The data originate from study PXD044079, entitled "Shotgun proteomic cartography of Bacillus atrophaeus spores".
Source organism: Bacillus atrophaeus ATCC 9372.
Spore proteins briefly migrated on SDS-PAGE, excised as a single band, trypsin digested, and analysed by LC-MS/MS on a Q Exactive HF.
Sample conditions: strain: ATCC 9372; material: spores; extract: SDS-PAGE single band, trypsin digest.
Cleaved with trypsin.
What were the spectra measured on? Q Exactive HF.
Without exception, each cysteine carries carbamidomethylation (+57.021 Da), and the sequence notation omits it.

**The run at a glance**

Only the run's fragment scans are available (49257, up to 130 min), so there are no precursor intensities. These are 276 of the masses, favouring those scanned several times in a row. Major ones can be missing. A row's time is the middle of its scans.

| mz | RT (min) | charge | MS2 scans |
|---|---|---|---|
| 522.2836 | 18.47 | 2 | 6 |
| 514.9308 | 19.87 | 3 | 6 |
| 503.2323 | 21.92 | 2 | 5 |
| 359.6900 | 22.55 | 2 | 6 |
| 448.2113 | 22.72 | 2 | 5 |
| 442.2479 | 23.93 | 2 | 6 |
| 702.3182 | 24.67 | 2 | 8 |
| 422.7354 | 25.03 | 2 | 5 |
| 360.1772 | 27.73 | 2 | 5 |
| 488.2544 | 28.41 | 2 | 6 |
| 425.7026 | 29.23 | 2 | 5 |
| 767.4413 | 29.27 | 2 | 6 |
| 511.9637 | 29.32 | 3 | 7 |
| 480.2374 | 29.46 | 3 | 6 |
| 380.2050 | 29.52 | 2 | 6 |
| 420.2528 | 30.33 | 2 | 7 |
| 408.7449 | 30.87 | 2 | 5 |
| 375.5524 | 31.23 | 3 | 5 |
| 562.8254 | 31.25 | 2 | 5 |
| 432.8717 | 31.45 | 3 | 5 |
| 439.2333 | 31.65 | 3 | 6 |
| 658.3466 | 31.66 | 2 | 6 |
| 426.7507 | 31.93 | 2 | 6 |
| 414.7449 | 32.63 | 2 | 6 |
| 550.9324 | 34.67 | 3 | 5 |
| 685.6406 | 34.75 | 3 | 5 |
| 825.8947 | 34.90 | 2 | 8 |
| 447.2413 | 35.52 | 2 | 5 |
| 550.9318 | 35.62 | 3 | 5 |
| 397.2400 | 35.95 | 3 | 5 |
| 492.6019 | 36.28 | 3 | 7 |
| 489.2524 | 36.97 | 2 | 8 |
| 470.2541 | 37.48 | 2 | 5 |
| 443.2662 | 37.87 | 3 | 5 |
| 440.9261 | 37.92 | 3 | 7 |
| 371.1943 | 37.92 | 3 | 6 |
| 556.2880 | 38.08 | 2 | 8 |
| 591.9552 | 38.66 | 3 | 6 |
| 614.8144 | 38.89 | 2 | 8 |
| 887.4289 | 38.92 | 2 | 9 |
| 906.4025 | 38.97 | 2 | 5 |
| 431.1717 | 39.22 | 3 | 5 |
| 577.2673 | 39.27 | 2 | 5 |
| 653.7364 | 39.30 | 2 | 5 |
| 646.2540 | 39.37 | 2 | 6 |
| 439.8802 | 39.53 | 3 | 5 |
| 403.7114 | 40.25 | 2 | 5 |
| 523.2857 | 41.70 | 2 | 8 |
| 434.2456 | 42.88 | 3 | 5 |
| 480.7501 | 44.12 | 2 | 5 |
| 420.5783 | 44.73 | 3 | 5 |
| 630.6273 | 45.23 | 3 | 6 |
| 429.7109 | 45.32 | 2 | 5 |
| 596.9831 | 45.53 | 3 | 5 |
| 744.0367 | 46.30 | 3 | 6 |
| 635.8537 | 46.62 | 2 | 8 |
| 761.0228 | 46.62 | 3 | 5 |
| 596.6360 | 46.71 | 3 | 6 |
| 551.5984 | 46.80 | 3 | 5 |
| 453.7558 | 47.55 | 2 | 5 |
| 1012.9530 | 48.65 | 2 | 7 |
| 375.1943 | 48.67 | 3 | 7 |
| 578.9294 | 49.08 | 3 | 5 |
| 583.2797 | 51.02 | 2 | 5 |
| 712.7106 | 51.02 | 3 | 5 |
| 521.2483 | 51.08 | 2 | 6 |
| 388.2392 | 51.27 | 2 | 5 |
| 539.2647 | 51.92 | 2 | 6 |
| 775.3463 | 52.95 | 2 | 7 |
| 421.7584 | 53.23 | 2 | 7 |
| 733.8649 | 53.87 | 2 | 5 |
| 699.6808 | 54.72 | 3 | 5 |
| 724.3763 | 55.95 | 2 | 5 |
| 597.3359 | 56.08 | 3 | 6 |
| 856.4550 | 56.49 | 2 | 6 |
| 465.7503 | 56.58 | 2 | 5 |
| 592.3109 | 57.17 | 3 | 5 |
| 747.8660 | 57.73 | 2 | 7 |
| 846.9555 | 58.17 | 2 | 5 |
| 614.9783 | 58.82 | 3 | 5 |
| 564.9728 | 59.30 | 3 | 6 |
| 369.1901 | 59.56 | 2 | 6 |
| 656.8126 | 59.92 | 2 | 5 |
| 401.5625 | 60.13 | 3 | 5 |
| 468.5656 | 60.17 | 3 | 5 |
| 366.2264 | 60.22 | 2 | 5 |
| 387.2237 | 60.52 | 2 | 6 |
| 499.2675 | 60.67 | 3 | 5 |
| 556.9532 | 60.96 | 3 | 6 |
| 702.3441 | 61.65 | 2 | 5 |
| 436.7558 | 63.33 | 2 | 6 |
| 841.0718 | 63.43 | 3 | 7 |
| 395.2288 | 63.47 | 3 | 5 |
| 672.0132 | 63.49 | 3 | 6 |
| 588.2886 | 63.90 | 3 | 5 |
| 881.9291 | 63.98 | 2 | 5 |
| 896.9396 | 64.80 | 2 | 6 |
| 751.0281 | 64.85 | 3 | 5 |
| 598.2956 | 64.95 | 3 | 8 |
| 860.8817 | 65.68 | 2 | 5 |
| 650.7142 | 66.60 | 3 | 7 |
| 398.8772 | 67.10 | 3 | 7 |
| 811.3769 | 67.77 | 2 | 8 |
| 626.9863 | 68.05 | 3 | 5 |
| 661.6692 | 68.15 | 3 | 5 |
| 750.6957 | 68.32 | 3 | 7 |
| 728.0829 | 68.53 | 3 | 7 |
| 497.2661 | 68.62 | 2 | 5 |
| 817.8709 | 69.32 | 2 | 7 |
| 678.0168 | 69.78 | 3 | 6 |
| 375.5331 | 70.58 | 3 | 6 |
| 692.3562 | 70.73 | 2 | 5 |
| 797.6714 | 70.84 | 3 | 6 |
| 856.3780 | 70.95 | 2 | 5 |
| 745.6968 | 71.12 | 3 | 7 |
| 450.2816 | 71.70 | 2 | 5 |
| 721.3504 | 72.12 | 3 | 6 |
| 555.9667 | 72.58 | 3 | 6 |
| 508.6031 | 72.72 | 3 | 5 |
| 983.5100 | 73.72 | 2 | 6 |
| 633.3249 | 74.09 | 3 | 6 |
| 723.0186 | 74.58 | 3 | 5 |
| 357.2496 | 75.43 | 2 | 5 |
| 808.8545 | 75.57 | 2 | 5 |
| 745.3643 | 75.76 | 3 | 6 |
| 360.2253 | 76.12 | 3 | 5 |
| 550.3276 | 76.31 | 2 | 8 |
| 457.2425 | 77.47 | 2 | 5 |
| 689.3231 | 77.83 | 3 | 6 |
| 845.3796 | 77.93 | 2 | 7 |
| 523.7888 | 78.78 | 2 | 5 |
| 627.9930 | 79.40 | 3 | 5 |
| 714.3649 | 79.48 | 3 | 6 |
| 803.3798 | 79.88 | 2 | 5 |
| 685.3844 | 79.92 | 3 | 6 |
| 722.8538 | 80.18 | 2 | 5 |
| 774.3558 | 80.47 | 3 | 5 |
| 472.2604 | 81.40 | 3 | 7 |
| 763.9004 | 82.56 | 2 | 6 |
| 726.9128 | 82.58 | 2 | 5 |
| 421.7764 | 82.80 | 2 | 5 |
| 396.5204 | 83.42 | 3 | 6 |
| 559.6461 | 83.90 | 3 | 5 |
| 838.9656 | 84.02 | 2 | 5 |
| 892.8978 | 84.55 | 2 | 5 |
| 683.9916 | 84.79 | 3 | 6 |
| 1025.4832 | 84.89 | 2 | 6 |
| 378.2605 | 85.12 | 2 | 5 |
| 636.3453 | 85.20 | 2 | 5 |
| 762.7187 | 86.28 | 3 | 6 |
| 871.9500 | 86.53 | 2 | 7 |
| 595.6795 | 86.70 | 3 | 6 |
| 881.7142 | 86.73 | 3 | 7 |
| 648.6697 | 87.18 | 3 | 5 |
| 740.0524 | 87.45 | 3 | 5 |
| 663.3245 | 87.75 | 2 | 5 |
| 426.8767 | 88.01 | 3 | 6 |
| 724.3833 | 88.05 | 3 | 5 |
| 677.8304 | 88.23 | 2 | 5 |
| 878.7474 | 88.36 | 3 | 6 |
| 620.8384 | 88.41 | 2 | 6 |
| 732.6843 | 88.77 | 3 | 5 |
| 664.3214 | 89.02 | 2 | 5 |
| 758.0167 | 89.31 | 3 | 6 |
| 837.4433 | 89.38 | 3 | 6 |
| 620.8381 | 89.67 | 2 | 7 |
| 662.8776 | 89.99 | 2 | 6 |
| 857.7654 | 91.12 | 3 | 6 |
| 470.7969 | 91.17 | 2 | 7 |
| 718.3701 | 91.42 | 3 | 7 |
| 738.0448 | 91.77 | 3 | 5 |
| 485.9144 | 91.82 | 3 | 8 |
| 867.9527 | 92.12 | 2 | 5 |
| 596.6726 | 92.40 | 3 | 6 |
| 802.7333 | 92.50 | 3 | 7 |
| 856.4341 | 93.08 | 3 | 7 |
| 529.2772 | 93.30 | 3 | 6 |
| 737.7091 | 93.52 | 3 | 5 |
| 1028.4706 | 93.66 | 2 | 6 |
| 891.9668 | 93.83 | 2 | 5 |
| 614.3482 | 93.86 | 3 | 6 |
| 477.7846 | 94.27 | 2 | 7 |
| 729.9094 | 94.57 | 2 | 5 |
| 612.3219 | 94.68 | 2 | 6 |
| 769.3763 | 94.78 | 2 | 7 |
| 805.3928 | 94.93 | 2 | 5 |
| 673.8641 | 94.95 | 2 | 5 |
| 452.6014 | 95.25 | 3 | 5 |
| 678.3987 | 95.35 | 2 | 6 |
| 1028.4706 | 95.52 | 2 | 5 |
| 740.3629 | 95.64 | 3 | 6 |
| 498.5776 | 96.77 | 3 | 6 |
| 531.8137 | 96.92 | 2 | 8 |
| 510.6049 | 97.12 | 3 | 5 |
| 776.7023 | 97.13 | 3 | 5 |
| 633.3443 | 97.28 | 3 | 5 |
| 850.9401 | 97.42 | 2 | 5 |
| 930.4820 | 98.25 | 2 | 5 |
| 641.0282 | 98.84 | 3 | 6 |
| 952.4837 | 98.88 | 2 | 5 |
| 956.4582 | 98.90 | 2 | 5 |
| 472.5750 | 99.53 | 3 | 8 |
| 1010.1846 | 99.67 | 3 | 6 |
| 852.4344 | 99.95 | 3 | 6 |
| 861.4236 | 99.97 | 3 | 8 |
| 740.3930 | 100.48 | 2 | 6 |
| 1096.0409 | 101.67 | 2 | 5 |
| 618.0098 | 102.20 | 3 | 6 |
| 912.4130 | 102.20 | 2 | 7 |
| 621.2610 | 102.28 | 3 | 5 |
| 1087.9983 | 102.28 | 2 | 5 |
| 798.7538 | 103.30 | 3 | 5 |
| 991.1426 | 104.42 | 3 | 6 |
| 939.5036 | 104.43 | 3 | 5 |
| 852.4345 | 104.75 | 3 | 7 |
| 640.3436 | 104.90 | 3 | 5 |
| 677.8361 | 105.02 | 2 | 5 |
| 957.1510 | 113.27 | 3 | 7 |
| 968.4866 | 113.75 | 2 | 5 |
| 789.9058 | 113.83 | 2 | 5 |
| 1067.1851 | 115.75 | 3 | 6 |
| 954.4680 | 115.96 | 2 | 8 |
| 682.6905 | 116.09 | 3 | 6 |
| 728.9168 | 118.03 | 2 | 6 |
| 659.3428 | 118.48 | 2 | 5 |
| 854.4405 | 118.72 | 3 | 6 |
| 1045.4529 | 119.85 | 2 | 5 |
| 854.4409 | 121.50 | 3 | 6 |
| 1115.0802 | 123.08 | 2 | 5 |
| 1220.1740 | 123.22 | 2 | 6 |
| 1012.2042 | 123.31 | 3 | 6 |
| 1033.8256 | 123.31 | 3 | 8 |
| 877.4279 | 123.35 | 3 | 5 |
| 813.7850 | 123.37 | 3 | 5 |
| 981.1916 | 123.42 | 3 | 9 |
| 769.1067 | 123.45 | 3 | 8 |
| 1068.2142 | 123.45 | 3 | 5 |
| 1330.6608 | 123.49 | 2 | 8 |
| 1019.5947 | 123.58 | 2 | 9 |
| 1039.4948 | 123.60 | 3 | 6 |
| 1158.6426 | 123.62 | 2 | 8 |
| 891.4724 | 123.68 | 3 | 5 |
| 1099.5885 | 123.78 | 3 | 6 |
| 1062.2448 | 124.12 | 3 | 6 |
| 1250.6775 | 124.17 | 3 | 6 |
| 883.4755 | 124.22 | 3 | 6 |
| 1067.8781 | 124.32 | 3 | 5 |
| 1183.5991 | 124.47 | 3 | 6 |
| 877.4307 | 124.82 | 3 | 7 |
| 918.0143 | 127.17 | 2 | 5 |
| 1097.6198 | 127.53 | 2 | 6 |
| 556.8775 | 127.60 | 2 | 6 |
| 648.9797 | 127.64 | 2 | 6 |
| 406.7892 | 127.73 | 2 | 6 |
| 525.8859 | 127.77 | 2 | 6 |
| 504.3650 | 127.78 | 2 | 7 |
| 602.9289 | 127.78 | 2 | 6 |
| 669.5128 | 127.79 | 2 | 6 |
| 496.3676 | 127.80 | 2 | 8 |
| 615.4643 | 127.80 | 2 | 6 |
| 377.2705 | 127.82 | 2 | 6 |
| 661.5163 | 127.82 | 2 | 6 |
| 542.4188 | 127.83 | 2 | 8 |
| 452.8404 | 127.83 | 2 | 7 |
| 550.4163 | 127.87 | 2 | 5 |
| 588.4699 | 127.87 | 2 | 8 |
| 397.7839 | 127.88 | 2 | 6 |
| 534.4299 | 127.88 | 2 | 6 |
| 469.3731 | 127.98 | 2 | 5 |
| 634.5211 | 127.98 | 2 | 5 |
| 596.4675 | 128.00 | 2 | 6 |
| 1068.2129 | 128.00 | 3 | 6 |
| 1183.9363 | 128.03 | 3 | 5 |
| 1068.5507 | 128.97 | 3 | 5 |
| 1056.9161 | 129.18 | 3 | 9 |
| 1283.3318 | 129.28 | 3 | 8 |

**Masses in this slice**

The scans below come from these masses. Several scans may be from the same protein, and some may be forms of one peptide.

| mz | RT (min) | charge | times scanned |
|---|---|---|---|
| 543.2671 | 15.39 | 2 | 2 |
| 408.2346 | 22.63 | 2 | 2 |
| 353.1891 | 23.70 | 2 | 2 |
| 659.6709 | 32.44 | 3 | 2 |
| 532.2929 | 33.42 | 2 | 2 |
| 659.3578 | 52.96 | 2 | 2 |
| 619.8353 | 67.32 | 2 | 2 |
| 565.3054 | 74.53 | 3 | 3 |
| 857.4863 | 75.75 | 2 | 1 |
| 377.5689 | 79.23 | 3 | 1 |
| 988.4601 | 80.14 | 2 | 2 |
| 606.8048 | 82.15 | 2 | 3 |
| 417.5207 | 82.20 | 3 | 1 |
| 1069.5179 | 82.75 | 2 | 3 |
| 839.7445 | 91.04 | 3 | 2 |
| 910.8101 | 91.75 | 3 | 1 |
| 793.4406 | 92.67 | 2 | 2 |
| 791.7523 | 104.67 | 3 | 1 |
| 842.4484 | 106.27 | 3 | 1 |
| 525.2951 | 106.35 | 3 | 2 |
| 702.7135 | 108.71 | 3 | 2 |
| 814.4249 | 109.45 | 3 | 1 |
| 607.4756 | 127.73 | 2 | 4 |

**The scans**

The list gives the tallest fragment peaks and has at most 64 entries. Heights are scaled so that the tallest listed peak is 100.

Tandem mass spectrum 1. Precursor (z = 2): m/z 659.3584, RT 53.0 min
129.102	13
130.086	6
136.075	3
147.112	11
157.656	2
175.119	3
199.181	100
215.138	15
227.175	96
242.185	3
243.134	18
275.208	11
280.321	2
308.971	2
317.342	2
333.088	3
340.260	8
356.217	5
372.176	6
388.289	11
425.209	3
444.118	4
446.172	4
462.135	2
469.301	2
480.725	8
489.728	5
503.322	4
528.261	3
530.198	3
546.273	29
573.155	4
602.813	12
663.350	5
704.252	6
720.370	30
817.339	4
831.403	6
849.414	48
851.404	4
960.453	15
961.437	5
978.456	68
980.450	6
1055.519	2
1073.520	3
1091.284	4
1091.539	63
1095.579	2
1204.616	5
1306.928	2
Explained peaks:
y1 147.112
y2 275.208
y3 388.289
y4 503.322
y5 663.350
y6 720.370
y7 849.414
y7++ 425.209
y8 978.456
y8++ 489.728
y9 1091.539
y9++ 546.273
y10 1204.616
y10++ 602.813
b2 227.175
b3 340.260
b4 469.301
y1-H2O 129.102
y1-NH3 130.086
y7-H2O 831.403
y8-H2O 960.453
y8-NH3 961.437
y8-H2O++ 480.725
y9-H2O 1073.520
a2 199.181
int. IE-CO 215.138
int. IK 242.185
int. IE 243.134
int. GCD 333.088
int. LIE 356.217
int. IEE 372.176
int. GCDI 446.172
ID: LLIEEGCDIKK - confident
Source protein: Succinate--CoA ligase [ADP-forming] subunit beta (sucC, A0ABN3Z9V8)

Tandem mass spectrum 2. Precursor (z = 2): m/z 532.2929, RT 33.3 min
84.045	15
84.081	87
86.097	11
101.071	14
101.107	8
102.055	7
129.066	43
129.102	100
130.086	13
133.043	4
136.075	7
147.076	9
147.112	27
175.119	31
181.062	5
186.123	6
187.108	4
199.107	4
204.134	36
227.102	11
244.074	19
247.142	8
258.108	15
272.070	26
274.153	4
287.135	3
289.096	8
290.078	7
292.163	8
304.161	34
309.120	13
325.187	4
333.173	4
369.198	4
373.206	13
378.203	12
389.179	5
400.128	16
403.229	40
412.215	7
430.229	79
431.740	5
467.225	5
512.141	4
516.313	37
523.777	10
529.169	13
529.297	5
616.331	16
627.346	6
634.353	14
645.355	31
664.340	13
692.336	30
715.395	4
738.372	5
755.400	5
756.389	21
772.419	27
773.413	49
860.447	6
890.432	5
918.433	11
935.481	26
Explained peaks:
y1 147.112
y2 204.134
y3 333.173
y4 430.229
y5 529.297
y6 616.331
y7 715.395
y8 772.419
y9 935.481
b2 292.163
b6 634.353
b8 860.447
y1-H2O 129.102
y1-NH3 130.086
y2-H2O 186.123
y2-NH3 187.108
y4-H2O 412.215
y8-NH3 755.400
y8-NH3++ 378.203
b2-H2O 274.153
a1 101.107
parent-NH3++ 523.777
imm(E-H2O) 84.045
imm(K-NH3) 84.081
imm(E) 102.055
imm(Y) 136.075
ID: KYGVSVPEGK - confident
Source protein: Succinate--CoA ligase [ADP-forming] subunit beta (sucC, A0ABN3Z9V8)
Probable co-eluting peptide: ECQELVER (2+), giving y1 175.119, b2 290.078, y2 304.161, y3 403.229, y4 516.313, y5 645.355, y6 773.413

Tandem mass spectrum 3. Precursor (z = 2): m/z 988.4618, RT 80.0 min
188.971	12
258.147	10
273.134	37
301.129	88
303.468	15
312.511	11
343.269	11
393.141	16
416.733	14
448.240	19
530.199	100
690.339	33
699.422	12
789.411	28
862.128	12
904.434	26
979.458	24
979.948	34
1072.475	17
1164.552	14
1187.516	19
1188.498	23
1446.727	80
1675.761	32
Explained peaks:
y4 448.240
y8 690.339
y9 789.411
y10 904.434
y15 1446.727
b2 301.129
b5 530.199
b10 1072.475
b11 1187.516
y2-H2O 258.147
a2 273.134
parent-H2O++ 979.458
parent-NH3++ 979.948
int. YGGD 393.141
ID: HYGGDPANFLDVGGGATAEK - fairly confident
Source protein: Succinate--CoA ligase [ADP-forming] subunit beta (sucC, A0ABN3Z9V8)

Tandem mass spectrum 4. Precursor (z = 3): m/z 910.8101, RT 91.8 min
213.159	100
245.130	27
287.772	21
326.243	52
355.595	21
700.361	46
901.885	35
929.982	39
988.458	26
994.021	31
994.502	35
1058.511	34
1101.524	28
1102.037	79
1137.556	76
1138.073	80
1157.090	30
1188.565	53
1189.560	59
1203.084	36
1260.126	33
Explained peaks:
y18++ 994.021
y20++ 1102.037
y21++ 1137.556
y22++ 1203.084
b2 213.159
b3 326.243
ID: IVLMASEEGGTEIEEVAEKTPEKIK - tentative
Source protein: Succinate--CoA ligase [ADP-forming] subunit beta (sucC, A0ABN3Z9V8), if the peptide is right

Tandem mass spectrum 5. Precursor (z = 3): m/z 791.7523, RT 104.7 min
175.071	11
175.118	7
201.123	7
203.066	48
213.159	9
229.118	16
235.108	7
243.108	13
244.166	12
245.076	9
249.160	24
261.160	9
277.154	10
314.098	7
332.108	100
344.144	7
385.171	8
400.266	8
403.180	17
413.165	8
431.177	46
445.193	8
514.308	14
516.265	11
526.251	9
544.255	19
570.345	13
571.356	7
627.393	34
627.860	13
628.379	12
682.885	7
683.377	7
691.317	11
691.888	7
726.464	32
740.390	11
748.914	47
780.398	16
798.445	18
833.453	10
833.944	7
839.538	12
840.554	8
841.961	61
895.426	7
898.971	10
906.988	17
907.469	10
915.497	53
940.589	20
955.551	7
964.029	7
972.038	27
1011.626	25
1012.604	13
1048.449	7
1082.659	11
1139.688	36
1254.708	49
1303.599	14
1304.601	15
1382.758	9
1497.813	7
Explained peaks: -
ID: no confident match

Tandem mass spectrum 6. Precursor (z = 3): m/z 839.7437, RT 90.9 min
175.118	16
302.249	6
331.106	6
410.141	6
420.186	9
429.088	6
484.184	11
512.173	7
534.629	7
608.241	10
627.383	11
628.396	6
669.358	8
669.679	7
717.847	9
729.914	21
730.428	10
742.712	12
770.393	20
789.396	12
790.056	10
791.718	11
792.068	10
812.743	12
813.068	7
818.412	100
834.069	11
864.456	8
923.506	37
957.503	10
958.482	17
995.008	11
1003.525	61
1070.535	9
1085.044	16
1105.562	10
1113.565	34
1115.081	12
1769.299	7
Explained peaks:
y1 175.118
y12++ 729.914
y16++ 923.506
y17++ 1003.525
y18++ 1085.044
y19++ 1113.565
y19+++ 742.712
y20+++ 791.718
b5 512.173
y17-NH3++ 995.008
b4-H2O 331.106
a5 484.184
parent-CH4SO+++ 818.412
parent-NH3+++ 834.069
ID: SGM[Oxidation]GYCGSKDLLALREEAQFIR - fairly confident
Source protein: Inosine-5'-monophosphate dehydrogenase (guaB, A0ABM5M3C1)

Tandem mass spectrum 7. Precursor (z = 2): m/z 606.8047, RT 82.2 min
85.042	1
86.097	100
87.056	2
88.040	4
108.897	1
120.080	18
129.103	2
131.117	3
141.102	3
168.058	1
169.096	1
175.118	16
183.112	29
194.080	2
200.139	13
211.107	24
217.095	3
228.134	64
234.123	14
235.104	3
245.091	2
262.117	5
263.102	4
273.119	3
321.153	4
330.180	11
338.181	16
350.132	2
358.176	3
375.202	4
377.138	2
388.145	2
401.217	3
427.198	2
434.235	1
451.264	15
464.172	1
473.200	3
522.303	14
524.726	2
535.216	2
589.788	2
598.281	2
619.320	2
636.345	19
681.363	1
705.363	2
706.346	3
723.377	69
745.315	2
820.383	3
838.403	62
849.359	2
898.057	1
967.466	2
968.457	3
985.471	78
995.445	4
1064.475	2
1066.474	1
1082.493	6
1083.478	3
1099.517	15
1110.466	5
Explained peaks:
y1 175.118
y2 338.181
y3 451.264
y4 522.303
y5 636.345
y6 723.377
y7 838.403
y8 985.471
y9 1099.517
b2 228.134
b3 375.202
y2-NH3 321.153
y3-NH3 434.235
y5-NH3 619.320
y6-H2O 705.363
y6-NH3 706.346
y8-H2O 967.466
y9-NH3 1082.493
b2-NH3 211.107
b3-NH3 358.176
b4-NH3 473.200
b7-NH3 745.315
a2 200.139
int. NF-CO 234.123
int. NF 262.117
int. FD 263.102
int. SNA 273.119
int. FDS 350.132
int. DSNA 388.145
imm(L/I) 86.097
imm(N) 87.056
imm(D) 88.040
imm(F) 120.080
ID: LNFDSNALYR - confident
Source protein: Succinate--CoA ligase [ADP-forming] subunit beta (sucC, A0ABN3Z9V8)

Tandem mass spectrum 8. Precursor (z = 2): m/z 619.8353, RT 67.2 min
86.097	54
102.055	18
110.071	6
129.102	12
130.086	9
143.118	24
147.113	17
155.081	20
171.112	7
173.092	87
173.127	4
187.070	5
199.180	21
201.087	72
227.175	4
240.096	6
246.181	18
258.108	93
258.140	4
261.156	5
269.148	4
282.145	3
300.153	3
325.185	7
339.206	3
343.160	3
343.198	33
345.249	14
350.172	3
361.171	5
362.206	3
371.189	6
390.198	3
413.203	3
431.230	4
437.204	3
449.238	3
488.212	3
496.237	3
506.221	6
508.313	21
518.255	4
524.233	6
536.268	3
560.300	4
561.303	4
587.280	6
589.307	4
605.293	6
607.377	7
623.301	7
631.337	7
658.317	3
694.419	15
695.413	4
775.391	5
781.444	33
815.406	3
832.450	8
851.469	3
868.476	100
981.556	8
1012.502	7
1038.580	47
Explained peaks:
y1 147.113
y2 246.181
y3 345.249
y4 508.313
y5 607.377
y6 694.419
y7 781.444
y8 868.476
y9 981.556
y10 1038.580
b2 201.087
b3 258.108
b4 371.189
y1-H2O 129.102
y1-NH3 130.086
b3-H2O 240.096
a2 173.092
a4 343.198
int. GL-CO 143.118
int. GL 171.112
int. EG 187.070
int. EGL-H2O 282.145
int. EGL 300.153
int. SVY 350.172
int. SSSV 361.171
int. VYV 362.206
int. SSVY 437.204
int. SVYV 449.238
imm(L/I) 86.097
imm(E) 102.055
ID: AEGLSSSVYVVK - confident
Source protein: Succinate--CoA ligase [ADP-forming] subunit beta (sucC, A0ABN3Z9V8)
Probable co-eluting peptide: LISCHLGNGASIAAVEGGK (3+), giving b2 227.175, y3 261.156, y4 390.198, y6 560.300, y7 631.337

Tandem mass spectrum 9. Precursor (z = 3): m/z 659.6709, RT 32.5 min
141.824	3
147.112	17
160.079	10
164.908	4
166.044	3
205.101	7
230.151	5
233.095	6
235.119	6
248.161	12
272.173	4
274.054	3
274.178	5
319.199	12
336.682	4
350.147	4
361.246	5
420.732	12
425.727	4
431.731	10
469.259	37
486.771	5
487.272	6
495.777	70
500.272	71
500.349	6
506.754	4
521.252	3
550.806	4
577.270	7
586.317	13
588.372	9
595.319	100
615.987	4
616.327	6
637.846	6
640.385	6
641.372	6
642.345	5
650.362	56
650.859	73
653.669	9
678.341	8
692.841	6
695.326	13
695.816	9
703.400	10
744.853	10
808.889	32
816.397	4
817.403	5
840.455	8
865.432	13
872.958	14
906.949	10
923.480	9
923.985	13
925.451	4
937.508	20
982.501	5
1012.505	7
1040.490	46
Explained peaks:
y1 147.112
y2 248.161
y3 361.246
y5 588.372
y6 703.400
y7 840.455
y7++ 420.732
y8 937.508
y8++ 469.259
y16++ 872.958
y17++ 923.480
y17+++ 615.987
b2 233.095
b8 816.397
b10 1040.490
b13++ 695.326
b14++ 744.853
b15++ 808.889
b16++ 865.432
y2-H2O 230.151
b17-H2O++ 906.949
a2 205.101
a10 1012.505
parent-H2O+++ 653.669
int. PHD 350.147
int. PHDVQ 577.270
y17+++ 13C 616.327
y17++ 13C 923.985
ID: MTGAGLRESHPHDVQITK - confident
Source protein: Inosine-5'-monophosphate dehydrogenase (guaB, A0ABM5M3C1)

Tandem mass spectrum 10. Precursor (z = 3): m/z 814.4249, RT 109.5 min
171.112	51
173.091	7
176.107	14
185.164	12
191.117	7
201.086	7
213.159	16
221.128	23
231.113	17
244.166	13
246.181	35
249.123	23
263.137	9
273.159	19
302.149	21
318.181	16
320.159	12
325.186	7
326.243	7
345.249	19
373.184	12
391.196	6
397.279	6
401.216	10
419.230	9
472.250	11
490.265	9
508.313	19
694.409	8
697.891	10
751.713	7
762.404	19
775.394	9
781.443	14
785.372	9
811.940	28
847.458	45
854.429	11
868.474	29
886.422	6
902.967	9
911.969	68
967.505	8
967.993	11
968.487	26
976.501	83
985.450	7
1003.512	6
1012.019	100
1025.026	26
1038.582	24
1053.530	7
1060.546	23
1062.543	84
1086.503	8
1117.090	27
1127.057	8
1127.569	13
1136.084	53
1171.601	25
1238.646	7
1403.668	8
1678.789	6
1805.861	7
Compared with scan 8, the neutral mass is about 1202.60 Da heavier. The peaks in common include that scan's y2, y3, y4, y6, y7, y8 and y10. Moved by the same mass: that scan's b2 to 1403.668 (b13 here).
Explained peaks:
y2 246.181
y3 345.249
y4 508.313
y6 694.409
y7 781.443
y8 868.474
y10 1038.582
y13++ 697.891
y14++ 762.404
y15++ 811.940
y16++ 847.458
y18++ 976.501
y19++ 1012.019
y20++ 1062.543
y21++ 1136.084
y22++ 1171.601
b2 171.112
b3 318.181
b4 419.230
b5 490.265
b13 1403.668
y17-H2O++ 902.967
y18-H2O++ 967.505
y18-NH3++ 967.993
y19-NH3++ 1003.512
y20-H2O++ 1053.530
y21-NH3++ 1127.569
b4-H2O 401.216
b5-H2O 472.250
int. TA 173.091
int. AE 201.086
int. FT-CO 221.128
int. FT-H2O 231.113
int. FT 249.123
int. VY 263.137
int. AFT-H2O 302.149
int. AFT 320.159
int. AFTA 391.196
ID: VAFTAEEAVERAEGLSSSVYVVK - confident
Source protein: Succinate--CoA ligase [ADP-forming] subunit beta (sucC, A0ABN3Z9V8)

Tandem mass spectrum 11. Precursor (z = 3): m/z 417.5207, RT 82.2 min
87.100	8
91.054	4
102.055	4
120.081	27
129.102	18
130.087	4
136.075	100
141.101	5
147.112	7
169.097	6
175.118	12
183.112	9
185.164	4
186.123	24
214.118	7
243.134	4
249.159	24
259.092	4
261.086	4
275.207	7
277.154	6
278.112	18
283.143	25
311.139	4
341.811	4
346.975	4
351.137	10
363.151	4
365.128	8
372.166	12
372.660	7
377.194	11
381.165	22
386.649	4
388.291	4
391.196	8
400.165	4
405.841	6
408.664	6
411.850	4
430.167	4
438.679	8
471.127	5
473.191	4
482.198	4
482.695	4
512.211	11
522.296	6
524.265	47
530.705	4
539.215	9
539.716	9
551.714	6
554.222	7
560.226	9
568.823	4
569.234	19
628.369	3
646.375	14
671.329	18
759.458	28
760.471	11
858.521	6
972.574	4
Explained peaks:
y1 175.118
y4 522.296
y7++ 438.679
y8++ 512.211
y8+++ 341.811
y9++ 569.234
y7-NH3++ 430.167
y9-H2O++ 560.226
parent-NH3+++ 411.850
imm(F) 120.081
imm(Y) 136.075
ID: LNFDSNALYR, carrying a calcium ion in place of two protons (+37.947 Da) at an undetermined site - tentative
Source protein: Succinate--CoA ligase [ADP-forming] subunit beta (sucC, A0ABN3Z9V8), if the peptide is right

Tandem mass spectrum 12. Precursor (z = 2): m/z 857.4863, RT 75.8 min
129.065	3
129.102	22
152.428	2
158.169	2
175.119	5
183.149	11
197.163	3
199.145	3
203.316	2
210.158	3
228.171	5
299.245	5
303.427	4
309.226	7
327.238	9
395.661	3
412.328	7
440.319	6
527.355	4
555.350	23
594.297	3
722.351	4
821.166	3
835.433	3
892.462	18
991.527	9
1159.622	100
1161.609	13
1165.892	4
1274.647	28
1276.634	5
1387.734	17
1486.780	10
Explained peaks:
y1 175.119
y5 594.297
y6 722.351
y7 835.433
y8 892.462
y9 991.527
y11 1159.622
y12 1274.647
y13 1387.734
y14 1486.780
b2 228.171
b3 327.238
b4 440.319
b5 555.350
b2-H2O 210.158
b3-H2O 309.226
a3 299.245
a4 412.328
a5 527.355
int. VV 199.145
ID: KVVIDPAVGLQGYQAR - confident
Source protein: Succinate--CoA ligase [ADP-forming] subunit beta (sucC, A0ABN3Z9V8)

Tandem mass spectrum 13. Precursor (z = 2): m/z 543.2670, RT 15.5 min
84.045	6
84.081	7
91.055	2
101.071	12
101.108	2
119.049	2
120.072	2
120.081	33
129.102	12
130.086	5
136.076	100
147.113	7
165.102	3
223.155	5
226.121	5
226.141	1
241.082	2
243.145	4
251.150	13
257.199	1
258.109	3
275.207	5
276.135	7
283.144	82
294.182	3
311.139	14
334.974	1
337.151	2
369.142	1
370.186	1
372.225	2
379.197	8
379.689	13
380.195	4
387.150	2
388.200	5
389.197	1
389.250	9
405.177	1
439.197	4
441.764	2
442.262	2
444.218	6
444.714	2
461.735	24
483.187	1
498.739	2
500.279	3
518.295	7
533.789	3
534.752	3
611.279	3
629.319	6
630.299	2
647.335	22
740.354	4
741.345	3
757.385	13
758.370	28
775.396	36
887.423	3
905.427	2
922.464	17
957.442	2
Explained peaks:
y1 147.113
y2 275.207
y3 389.250
y4 518.295
y5 647.335
y6 775.396
y6++ 388.200
y7 922.464
y7++ 461.735
b2 311.139
b3 439.197
y1-H2O 129.102
y1-NH3 130.086
y2-H2O 257.199
y3-NH3 372.225
y4-H2O 500.279
y5-H2O 629.319
y6-H2O 757.385
y6-NH3 758.370
y6-H2O++ 379.197
y6-NH3++ 379.689
y7-NH3 905.427
a2 283.144
parent-NH3++ 534.752
int. NK 243.145
int. QE 258.109
int. FQ 276.135
int. QEE-H2O 369.142
int. QEE 387.150
int. FQE 405.177
imm(E-H2O) 84.045
imm(K-NH3) 84.081
imm(Q) 101.071
imm(K) 101.108
imm(F) 120.081
imm(Y) 136.076
ID: YFQEENKK - confident
Source protein: Inosine-5'-monophosphate dehydrogenase (guaB, A0ABM5M3C1)

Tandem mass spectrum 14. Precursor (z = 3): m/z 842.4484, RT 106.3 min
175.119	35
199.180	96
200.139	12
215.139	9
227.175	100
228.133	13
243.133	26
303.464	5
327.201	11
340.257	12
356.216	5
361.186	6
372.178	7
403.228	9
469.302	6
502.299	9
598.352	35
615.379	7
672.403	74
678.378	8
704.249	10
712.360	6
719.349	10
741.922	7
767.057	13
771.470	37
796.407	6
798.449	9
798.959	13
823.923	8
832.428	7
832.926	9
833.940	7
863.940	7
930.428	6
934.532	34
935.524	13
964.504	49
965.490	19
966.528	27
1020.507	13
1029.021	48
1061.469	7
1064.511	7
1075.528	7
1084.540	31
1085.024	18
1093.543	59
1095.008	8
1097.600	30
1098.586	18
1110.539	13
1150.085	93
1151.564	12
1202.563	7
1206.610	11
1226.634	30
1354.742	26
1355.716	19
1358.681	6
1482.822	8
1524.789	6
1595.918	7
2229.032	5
Relative to scan 1, the neutral mass is about 1207.62 Da heavier. Recurring here: that scan's b2, b3 and b4. Moved by the same mass, divided by the ion's charge: scan 1's y1 to 1354.742 (y11 here), y2 to 1482.822 (y12 here), y3 to 1595.918 (y13 here), y7++ to 1029.021 (y17++ here), y8++ to 1093.543 (y18++ here).
Explained peaks:
y1 175.119
y3 403.228
y4 502.299
y5 615.379
y6 672.403
y7 771.470
y8 934.532
y9 1097.600
y10 1226.634
y11 1354.742
y12 1482.822
y12++ 741.922
y13 1595.918
y13++ 798.449
y16++ 964.504
y17++ 1029.021
y18++ 1093.543
y19++ 1150.085
y19+++ 767.057
y20++ 1206.610
b2 227.175
b3 340.257
b4 469.302
b5 598.352
b8 930.428
b13++ 796.407
y17-NH3++ 1020.507
y18-H2O++ 1084.540
y18-NH3++ 1085.024
a2 199.180
int. IE-CO 215.139
int. IE 243.133
int. LIE 356.216
int. IEE 372.178
ID: LLIEEGCDIKKEYYVGLVLDR - confident
Source protein: Succinate--CoA ligase [ADP-forming] subunit beta (sucC, A0ABN3Z9V8)

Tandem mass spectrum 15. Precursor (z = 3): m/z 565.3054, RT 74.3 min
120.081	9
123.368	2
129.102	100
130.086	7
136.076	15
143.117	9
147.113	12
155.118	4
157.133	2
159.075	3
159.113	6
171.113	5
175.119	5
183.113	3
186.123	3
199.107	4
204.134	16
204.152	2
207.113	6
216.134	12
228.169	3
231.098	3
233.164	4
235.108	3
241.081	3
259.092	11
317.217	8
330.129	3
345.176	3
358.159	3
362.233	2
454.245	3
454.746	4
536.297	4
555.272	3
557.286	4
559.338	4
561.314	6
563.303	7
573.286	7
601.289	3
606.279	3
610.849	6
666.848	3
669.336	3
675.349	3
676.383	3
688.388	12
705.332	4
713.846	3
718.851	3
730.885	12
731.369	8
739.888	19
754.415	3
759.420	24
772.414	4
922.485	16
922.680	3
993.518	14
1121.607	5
Explained peaks:
y1 147.113
y2 204.134
y3 317.217
y3++ 159.113
y5 559.338
y6 688.388
y7 759.420
y8 922.485
y9 993.518
y10 1121.607
y10++ 561.314
y11++ 610.849
y13++ 739.888
b2 216.134
b3 345.176
b5 573.286
b7 772.414
y1-H2O 129.102
y1-NH3 130.086
y2-H2O 186.123
y12-NH3++ 666.848
y13-H2O++ 730.885
y13-NH3++ 731.369
b2-NH3 199.107
b5-H2O 555.272
b7-H2O 754.415
int. LG-CO 143.117
int. LG 171.113
int. AY-CO 207.113
int. VK 228.169
int. EE-CO 231.098
int. AY 235.108
int. EE-H2O 241.081
int. EE 259.092
int. AEE 330.129
int. EEV 358.159
imm(Y) 136.076
ID: SKEEVKAYAEELLGK - confident
Source protein: Succinate--CoA ligase [ADP-forming] subunit beta (sucC, A0ABN3Z9V8)

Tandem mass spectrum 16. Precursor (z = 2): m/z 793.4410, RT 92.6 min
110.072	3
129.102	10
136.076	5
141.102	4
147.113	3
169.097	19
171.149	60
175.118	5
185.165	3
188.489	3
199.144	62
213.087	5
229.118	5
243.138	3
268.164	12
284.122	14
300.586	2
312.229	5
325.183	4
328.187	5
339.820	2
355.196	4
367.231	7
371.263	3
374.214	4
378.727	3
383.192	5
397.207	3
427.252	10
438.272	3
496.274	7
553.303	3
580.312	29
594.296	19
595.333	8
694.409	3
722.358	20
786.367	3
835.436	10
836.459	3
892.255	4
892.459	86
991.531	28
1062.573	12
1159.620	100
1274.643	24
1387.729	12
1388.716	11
Against scan 12, the neutral mass is about 128.09 Da lighter. The peaks in common include that scan's y5, y6, y7, y8, y9, y11, y12 and y13. Moved by the same mass: that scan's b3 to 199.144 (b2 here), b4 to 312.229 (b3 here), b5 to 427.252 (b4 here).
Explained peaks:
y1 175.118
y3 374.214
y5 594.296
y6 722.358
y7 835.436
y8 892.459
y9 991.531
y9++ 496.274
y10 1062.573
y11 1159.620
y11++ 580.312
y12 1274.643
y13 1387.729
b2 199.144
b3 312.229
b4 427.252
b7 694.409
a2 171.149
int. PA-CO 141.102
int. PA 169.097
int. DP 213.087
int. ID 229.118
int. PAV 268.164
int. DPA 284.122
int. VID 328.187
int. DPAV 383.192
int. IDPA 397.207
int. PAVGL 438.272
imm(Y) 136.076
ID: VVIDPAVGLQGYQAR - confident
Source protein: Succinate--CoA ligase [ADP-forming] subunit beta (sucC, A0ABN3Z9V8)

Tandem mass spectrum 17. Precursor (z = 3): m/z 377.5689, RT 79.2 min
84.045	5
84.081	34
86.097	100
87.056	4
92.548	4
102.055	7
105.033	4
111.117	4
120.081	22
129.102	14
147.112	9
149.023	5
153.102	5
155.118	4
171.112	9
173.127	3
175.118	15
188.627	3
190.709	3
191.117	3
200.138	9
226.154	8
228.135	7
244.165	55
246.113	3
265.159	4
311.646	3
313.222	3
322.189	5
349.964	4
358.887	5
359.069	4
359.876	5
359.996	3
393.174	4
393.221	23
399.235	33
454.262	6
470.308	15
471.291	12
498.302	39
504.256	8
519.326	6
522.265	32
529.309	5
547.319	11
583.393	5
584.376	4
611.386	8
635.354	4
Explained peaks:
y1 147.112
y2 244.165
y4 471.291
y5 584.376
b3 313.222
b5 547.319
y1-H2O 129.102
y2-H2O 226.154
y4-NH3 454.262
b5-H2O 529.309
b5-H2O++ 265.159
b6-NH3++ 322.189
a5 519.326
imm(K-NH3) 84.081
imm(L/I) 86.097
imm(N) 87.056
imm(F) 120.081
ID: KIAFSINIPK - confident
Source protein: Succinate--CoA ligase [ADP-forming] subunit beta (sucC, A0ABN3Z9V8)
Probable co-eluting peptide: RLEVLEAFR (3+), giving y1 175.118, y3 393.221, b3 399.235, b4 498.302, y4 522.265, b5 611.386, y5 635.354

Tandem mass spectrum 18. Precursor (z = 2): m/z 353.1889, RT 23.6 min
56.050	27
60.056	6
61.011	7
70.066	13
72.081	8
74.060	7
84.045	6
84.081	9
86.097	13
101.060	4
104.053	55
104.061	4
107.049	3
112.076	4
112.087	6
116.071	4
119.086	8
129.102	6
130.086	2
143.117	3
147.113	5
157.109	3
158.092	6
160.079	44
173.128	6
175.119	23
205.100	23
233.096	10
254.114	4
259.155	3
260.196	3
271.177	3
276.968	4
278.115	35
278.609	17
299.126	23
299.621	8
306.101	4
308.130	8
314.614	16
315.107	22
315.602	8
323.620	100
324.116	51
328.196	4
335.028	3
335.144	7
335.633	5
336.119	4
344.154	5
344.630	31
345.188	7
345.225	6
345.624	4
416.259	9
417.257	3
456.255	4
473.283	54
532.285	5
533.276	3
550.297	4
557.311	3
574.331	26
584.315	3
Explained peaks:
y1 175.119
y3 345.225
y4 416.259
y5 473.283
y6 574.331
b2 233.096
y1-H2O 157.109
y1-NH3 158.092
y2-NH3 271.177
y3-NH3 328.196
y5-NH3 456.255
a2 205.100
imm(T) 74.060
imm(L/I) 86.097
imm(M) 104.053
imm(R-NH3) 112.087
ID: MTGAGLR - confident
Source protein: Inosine-5'-monophosphate dehydrogenase (guaB, A0ABM5M3C1)

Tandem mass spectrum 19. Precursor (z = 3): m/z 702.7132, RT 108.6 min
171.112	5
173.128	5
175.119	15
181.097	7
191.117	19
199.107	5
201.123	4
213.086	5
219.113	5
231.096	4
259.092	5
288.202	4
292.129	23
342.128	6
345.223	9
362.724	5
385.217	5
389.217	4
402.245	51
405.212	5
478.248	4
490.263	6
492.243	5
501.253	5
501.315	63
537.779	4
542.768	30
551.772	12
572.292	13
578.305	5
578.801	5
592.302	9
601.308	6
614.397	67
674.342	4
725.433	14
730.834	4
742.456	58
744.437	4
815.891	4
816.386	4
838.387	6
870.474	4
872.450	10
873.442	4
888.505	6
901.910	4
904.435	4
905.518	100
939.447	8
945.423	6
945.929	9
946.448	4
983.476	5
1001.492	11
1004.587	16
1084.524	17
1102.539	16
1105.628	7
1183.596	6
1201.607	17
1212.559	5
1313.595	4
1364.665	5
Explained peaks:
y1 175.119
y2 288.202
y3 345.223
y4 402.245
y5 501.315
y6 614.397
y7 742.456
y8 905.518
y9 1004.587
y10 1105.628
b2 199.107
b4 490.263
b8 872.450
b9 1001.492
b9++ 501.253
b10 1102.539
b10++ 551.772
b11 1201.607
b11++ 601.308
b12 1364.665
y4-NH3 385.217
y7-NH3 725.433
b2-H2O 181.097
b9-H2O 983.476
b9-H2O++ 492.243
b10-H2O 1084.524
b10-H2O++ 542.768
b11-H2O 1183.596
b11-H2O++ 592.302
a2 171.112
int. TV-CO 173.128
int. TV 201.123
int. ET-H2O 213.086
int. ET 231.096
int. EE 259.092
int. YQ 292.129
int. PYK 389.217
int. YQL 405.212
ID: TPYKGPVEETVYQLVGGIR - confident
Source protein: Inosine-5'-monophosphate dehydrogenase (guaB, A0ABM5M3C1)
Probable co-eluting peptide: AFSGDGLFTSWTHEPNWR (3+), giving b2 219.113, y4 572.292, y7 939.447, y9 1212.559, y10 1313.595

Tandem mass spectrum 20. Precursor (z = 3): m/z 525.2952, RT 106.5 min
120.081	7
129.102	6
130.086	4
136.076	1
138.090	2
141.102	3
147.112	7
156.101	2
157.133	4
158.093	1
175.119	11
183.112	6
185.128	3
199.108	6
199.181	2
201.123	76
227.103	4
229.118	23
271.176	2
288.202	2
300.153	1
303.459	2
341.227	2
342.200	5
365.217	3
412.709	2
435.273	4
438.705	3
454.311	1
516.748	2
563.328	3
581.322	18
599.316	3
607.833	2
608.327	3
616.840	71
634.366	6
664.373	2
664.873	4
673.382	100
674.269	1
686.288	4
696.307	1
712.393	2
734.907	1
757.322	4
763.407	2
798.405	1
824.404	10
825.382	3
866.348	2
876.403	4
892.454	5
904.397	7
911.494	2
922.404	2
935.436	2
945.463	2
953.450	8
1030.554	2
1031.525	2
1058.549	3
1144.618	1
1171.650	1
Explained peaks:
y1 175.119
y2 288.202
y3 435.273
y4 563.328
y5 634.366
y6 763.407
y7 892.454
y9++ 581.322
y10++ 616.840
y11++ 673.382
b2 229.118
b3 342.200
y1-NH3 158.093
y2-NH3 271.176
y8-NH3 1031.525
y9-NH3 1144.618
y10-H2O++ 607.833
y10-NH3++ 608.327
y11-H2O++ 664.373
y11-NH3++ 664.873
a2 201.123
int. LA-CO 157.133
int. LA 185.128
int. ALR 341.227
int. LALR 454.311
imm(F) 120.081
ID: DLLALREEAQFIR - confident
Source protein: Inosine-5'-monophosphate dehydrogenase (guaB, A0ABM5M3C1)

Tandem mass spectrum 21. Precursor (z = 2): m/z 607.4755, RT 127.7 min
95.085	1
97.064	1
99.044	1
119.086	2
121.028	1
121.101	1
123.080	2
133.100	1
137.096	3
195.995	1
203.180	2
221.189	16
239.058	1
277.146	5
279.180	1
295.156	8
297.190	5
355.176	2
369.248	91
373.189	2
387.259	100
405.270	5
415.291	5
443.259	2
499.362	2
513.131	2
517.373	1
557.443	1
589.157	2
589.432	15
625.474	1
Explained peaks: -
ID: no peptide assigned

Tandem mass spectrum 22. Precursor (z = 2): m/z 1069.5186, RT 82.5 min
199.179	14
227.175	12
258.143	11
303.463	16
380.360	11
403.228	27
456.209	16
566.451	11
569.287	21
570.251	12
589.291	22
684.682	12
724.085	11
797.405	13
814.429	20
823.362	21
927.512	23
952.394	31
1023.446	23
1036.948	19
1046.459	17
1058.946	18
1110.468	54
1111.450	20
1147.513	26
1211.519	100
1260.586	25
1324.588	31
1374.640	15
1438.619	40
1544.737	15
Explained peaks:
y4 403.228
y6 589.291
y8 823.362
y9 952.394
y10 1023.446
y11 1110.468
y12 1211.519
y13 1324.588
b2 227.175
b8 814.429
b9 927.512
y2-NH3 258.143
y12-CH4SO 1147.513
y14-CH4SO 1374.640
b6-H2O 569.287
b8-NH3 797.405
a2 199.179
ID: ILSESGLNITSAESM[Oxidation]ADGAQK - fairly confident
Source protein: Succinate--CoA ligase [ADP-forming] subunit beta (sucC, A0ABN3Z9V8)

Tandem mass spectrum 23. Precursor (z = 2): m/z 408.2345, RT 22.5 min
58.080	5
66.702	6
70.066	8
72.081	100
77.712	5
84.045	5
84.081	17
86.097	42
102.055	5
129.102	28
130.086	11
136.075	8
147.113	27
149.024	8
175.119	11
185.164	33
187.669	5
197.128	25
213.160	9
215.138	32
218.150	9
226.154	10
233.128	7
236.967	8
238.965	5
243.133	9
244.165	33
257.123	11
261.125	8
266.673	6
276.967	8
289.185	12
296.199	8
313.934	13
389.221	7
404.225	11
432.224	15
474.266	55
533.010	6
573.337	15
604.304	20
Explained peaks:
y1 147.113
y2 218.150
y3 289.185
y5 474.266
y6 573.337
b2 243.133
y1-H2O 129.102
y1-NH3 130.086
a1 102.055
a2 215.138
int. LV-CO 185.164
int. LV 213.160
int. GQA 257.123
imm(V) 72.081
imm(E-H2O) 84.045
imm(K-NH3) 84.081
imm(L/I) 86.097
ID: ELVGQAAK - confident
Source protein: Succinate--CoA ligase [ADP-forming] subunit beta (sucC, A0ABN3Z9V8)

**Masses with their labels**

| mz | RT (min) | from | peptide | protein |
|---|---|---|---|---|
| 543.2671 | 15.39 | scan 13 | YFQEENKK | guaB |
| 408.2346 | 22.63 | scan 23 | ELVGQAAK | sucC |
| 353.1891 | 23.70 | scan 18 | MTGAGLR | guaB |
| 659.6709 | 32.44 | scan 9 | MTGAGLRESHPHDVQITK | guaB |
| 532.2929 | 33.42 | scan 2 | KYGVSVPEGK | sucC |
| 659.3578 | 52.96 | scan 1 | LLIEEGCDIKK | sucC |
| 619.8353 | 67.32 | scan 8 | AEGLSSSVYVVK | sucC |
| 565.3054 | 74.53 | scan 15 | SKEEVKAYAEELLGK | sucC |
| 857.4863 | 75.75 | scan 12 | KVVIDPAVGLQGYQAR | sucC |
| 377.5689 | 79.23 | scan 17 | KIAFSINIPK | sucC |
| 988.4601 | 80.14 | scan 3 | HYGGDPANFLDVGGGATAEK | sucC |
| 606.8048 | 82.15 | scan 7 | LNFDSNALYR | sucC |
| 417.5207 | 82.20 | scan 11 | LNFDSNALYR + a calcium ion in place of two protons (+37.947 Da) (site open) (only a guess) | sucC, if the peptide is right |
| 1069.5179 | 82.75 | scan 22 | ILSESGLNITSAESM[Oxidation]ADGAQK | sucC |
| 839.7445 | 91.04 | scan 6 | SGM[Oxidation]GYCGSKDLLALREEAQFIR | guaB |
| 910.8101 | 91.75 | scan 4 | IVLMASEEGGTEIEEVAEKTPEKIK (uncertain) | sucC, if the peptide is right |
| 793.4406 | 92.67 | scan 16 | VVIDPAVGLQGYQAR | sucC |
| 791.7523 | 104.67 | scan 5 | unassigned | - |
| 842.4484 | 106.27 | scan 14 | LLIEEGCDIKKEYYVGLVLDR | sucC |
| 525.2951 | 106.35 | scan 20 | DLLALREEAQFIR | guaB |
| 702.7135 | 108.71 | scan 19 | TPYKGPVEETVYQLVGGIR | guaB |
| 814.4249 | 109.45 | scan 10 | VAFTAEEAVERAEGLSSSVYVVK | sucC |
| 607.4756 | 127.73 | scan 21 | unassigned | - |

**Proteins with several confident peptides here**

- Scans 1, 2, 3, 7, 8, 10, 12, 14, 15, 16, 17, 22 and 23: 13 peptides of Succinate--CoA ligase [ADP-forming] subunit beta (sucC, A0ABN3Z9V8). These scans cover residues 14-46, 65-79, 96-116, 146-179, 216-225, 278-297 and 360-380 of its 385 residues. Scans 4 and 11 may belong here too.
- Scans 6, 9, 13, 18, 19 and 20: 6 peptides of Inosine-5'-monophosphate dehydrogenase (guaB, A0ABM5M3C1). These scans cover residues 405-412 and 422-480 of its 488 residues.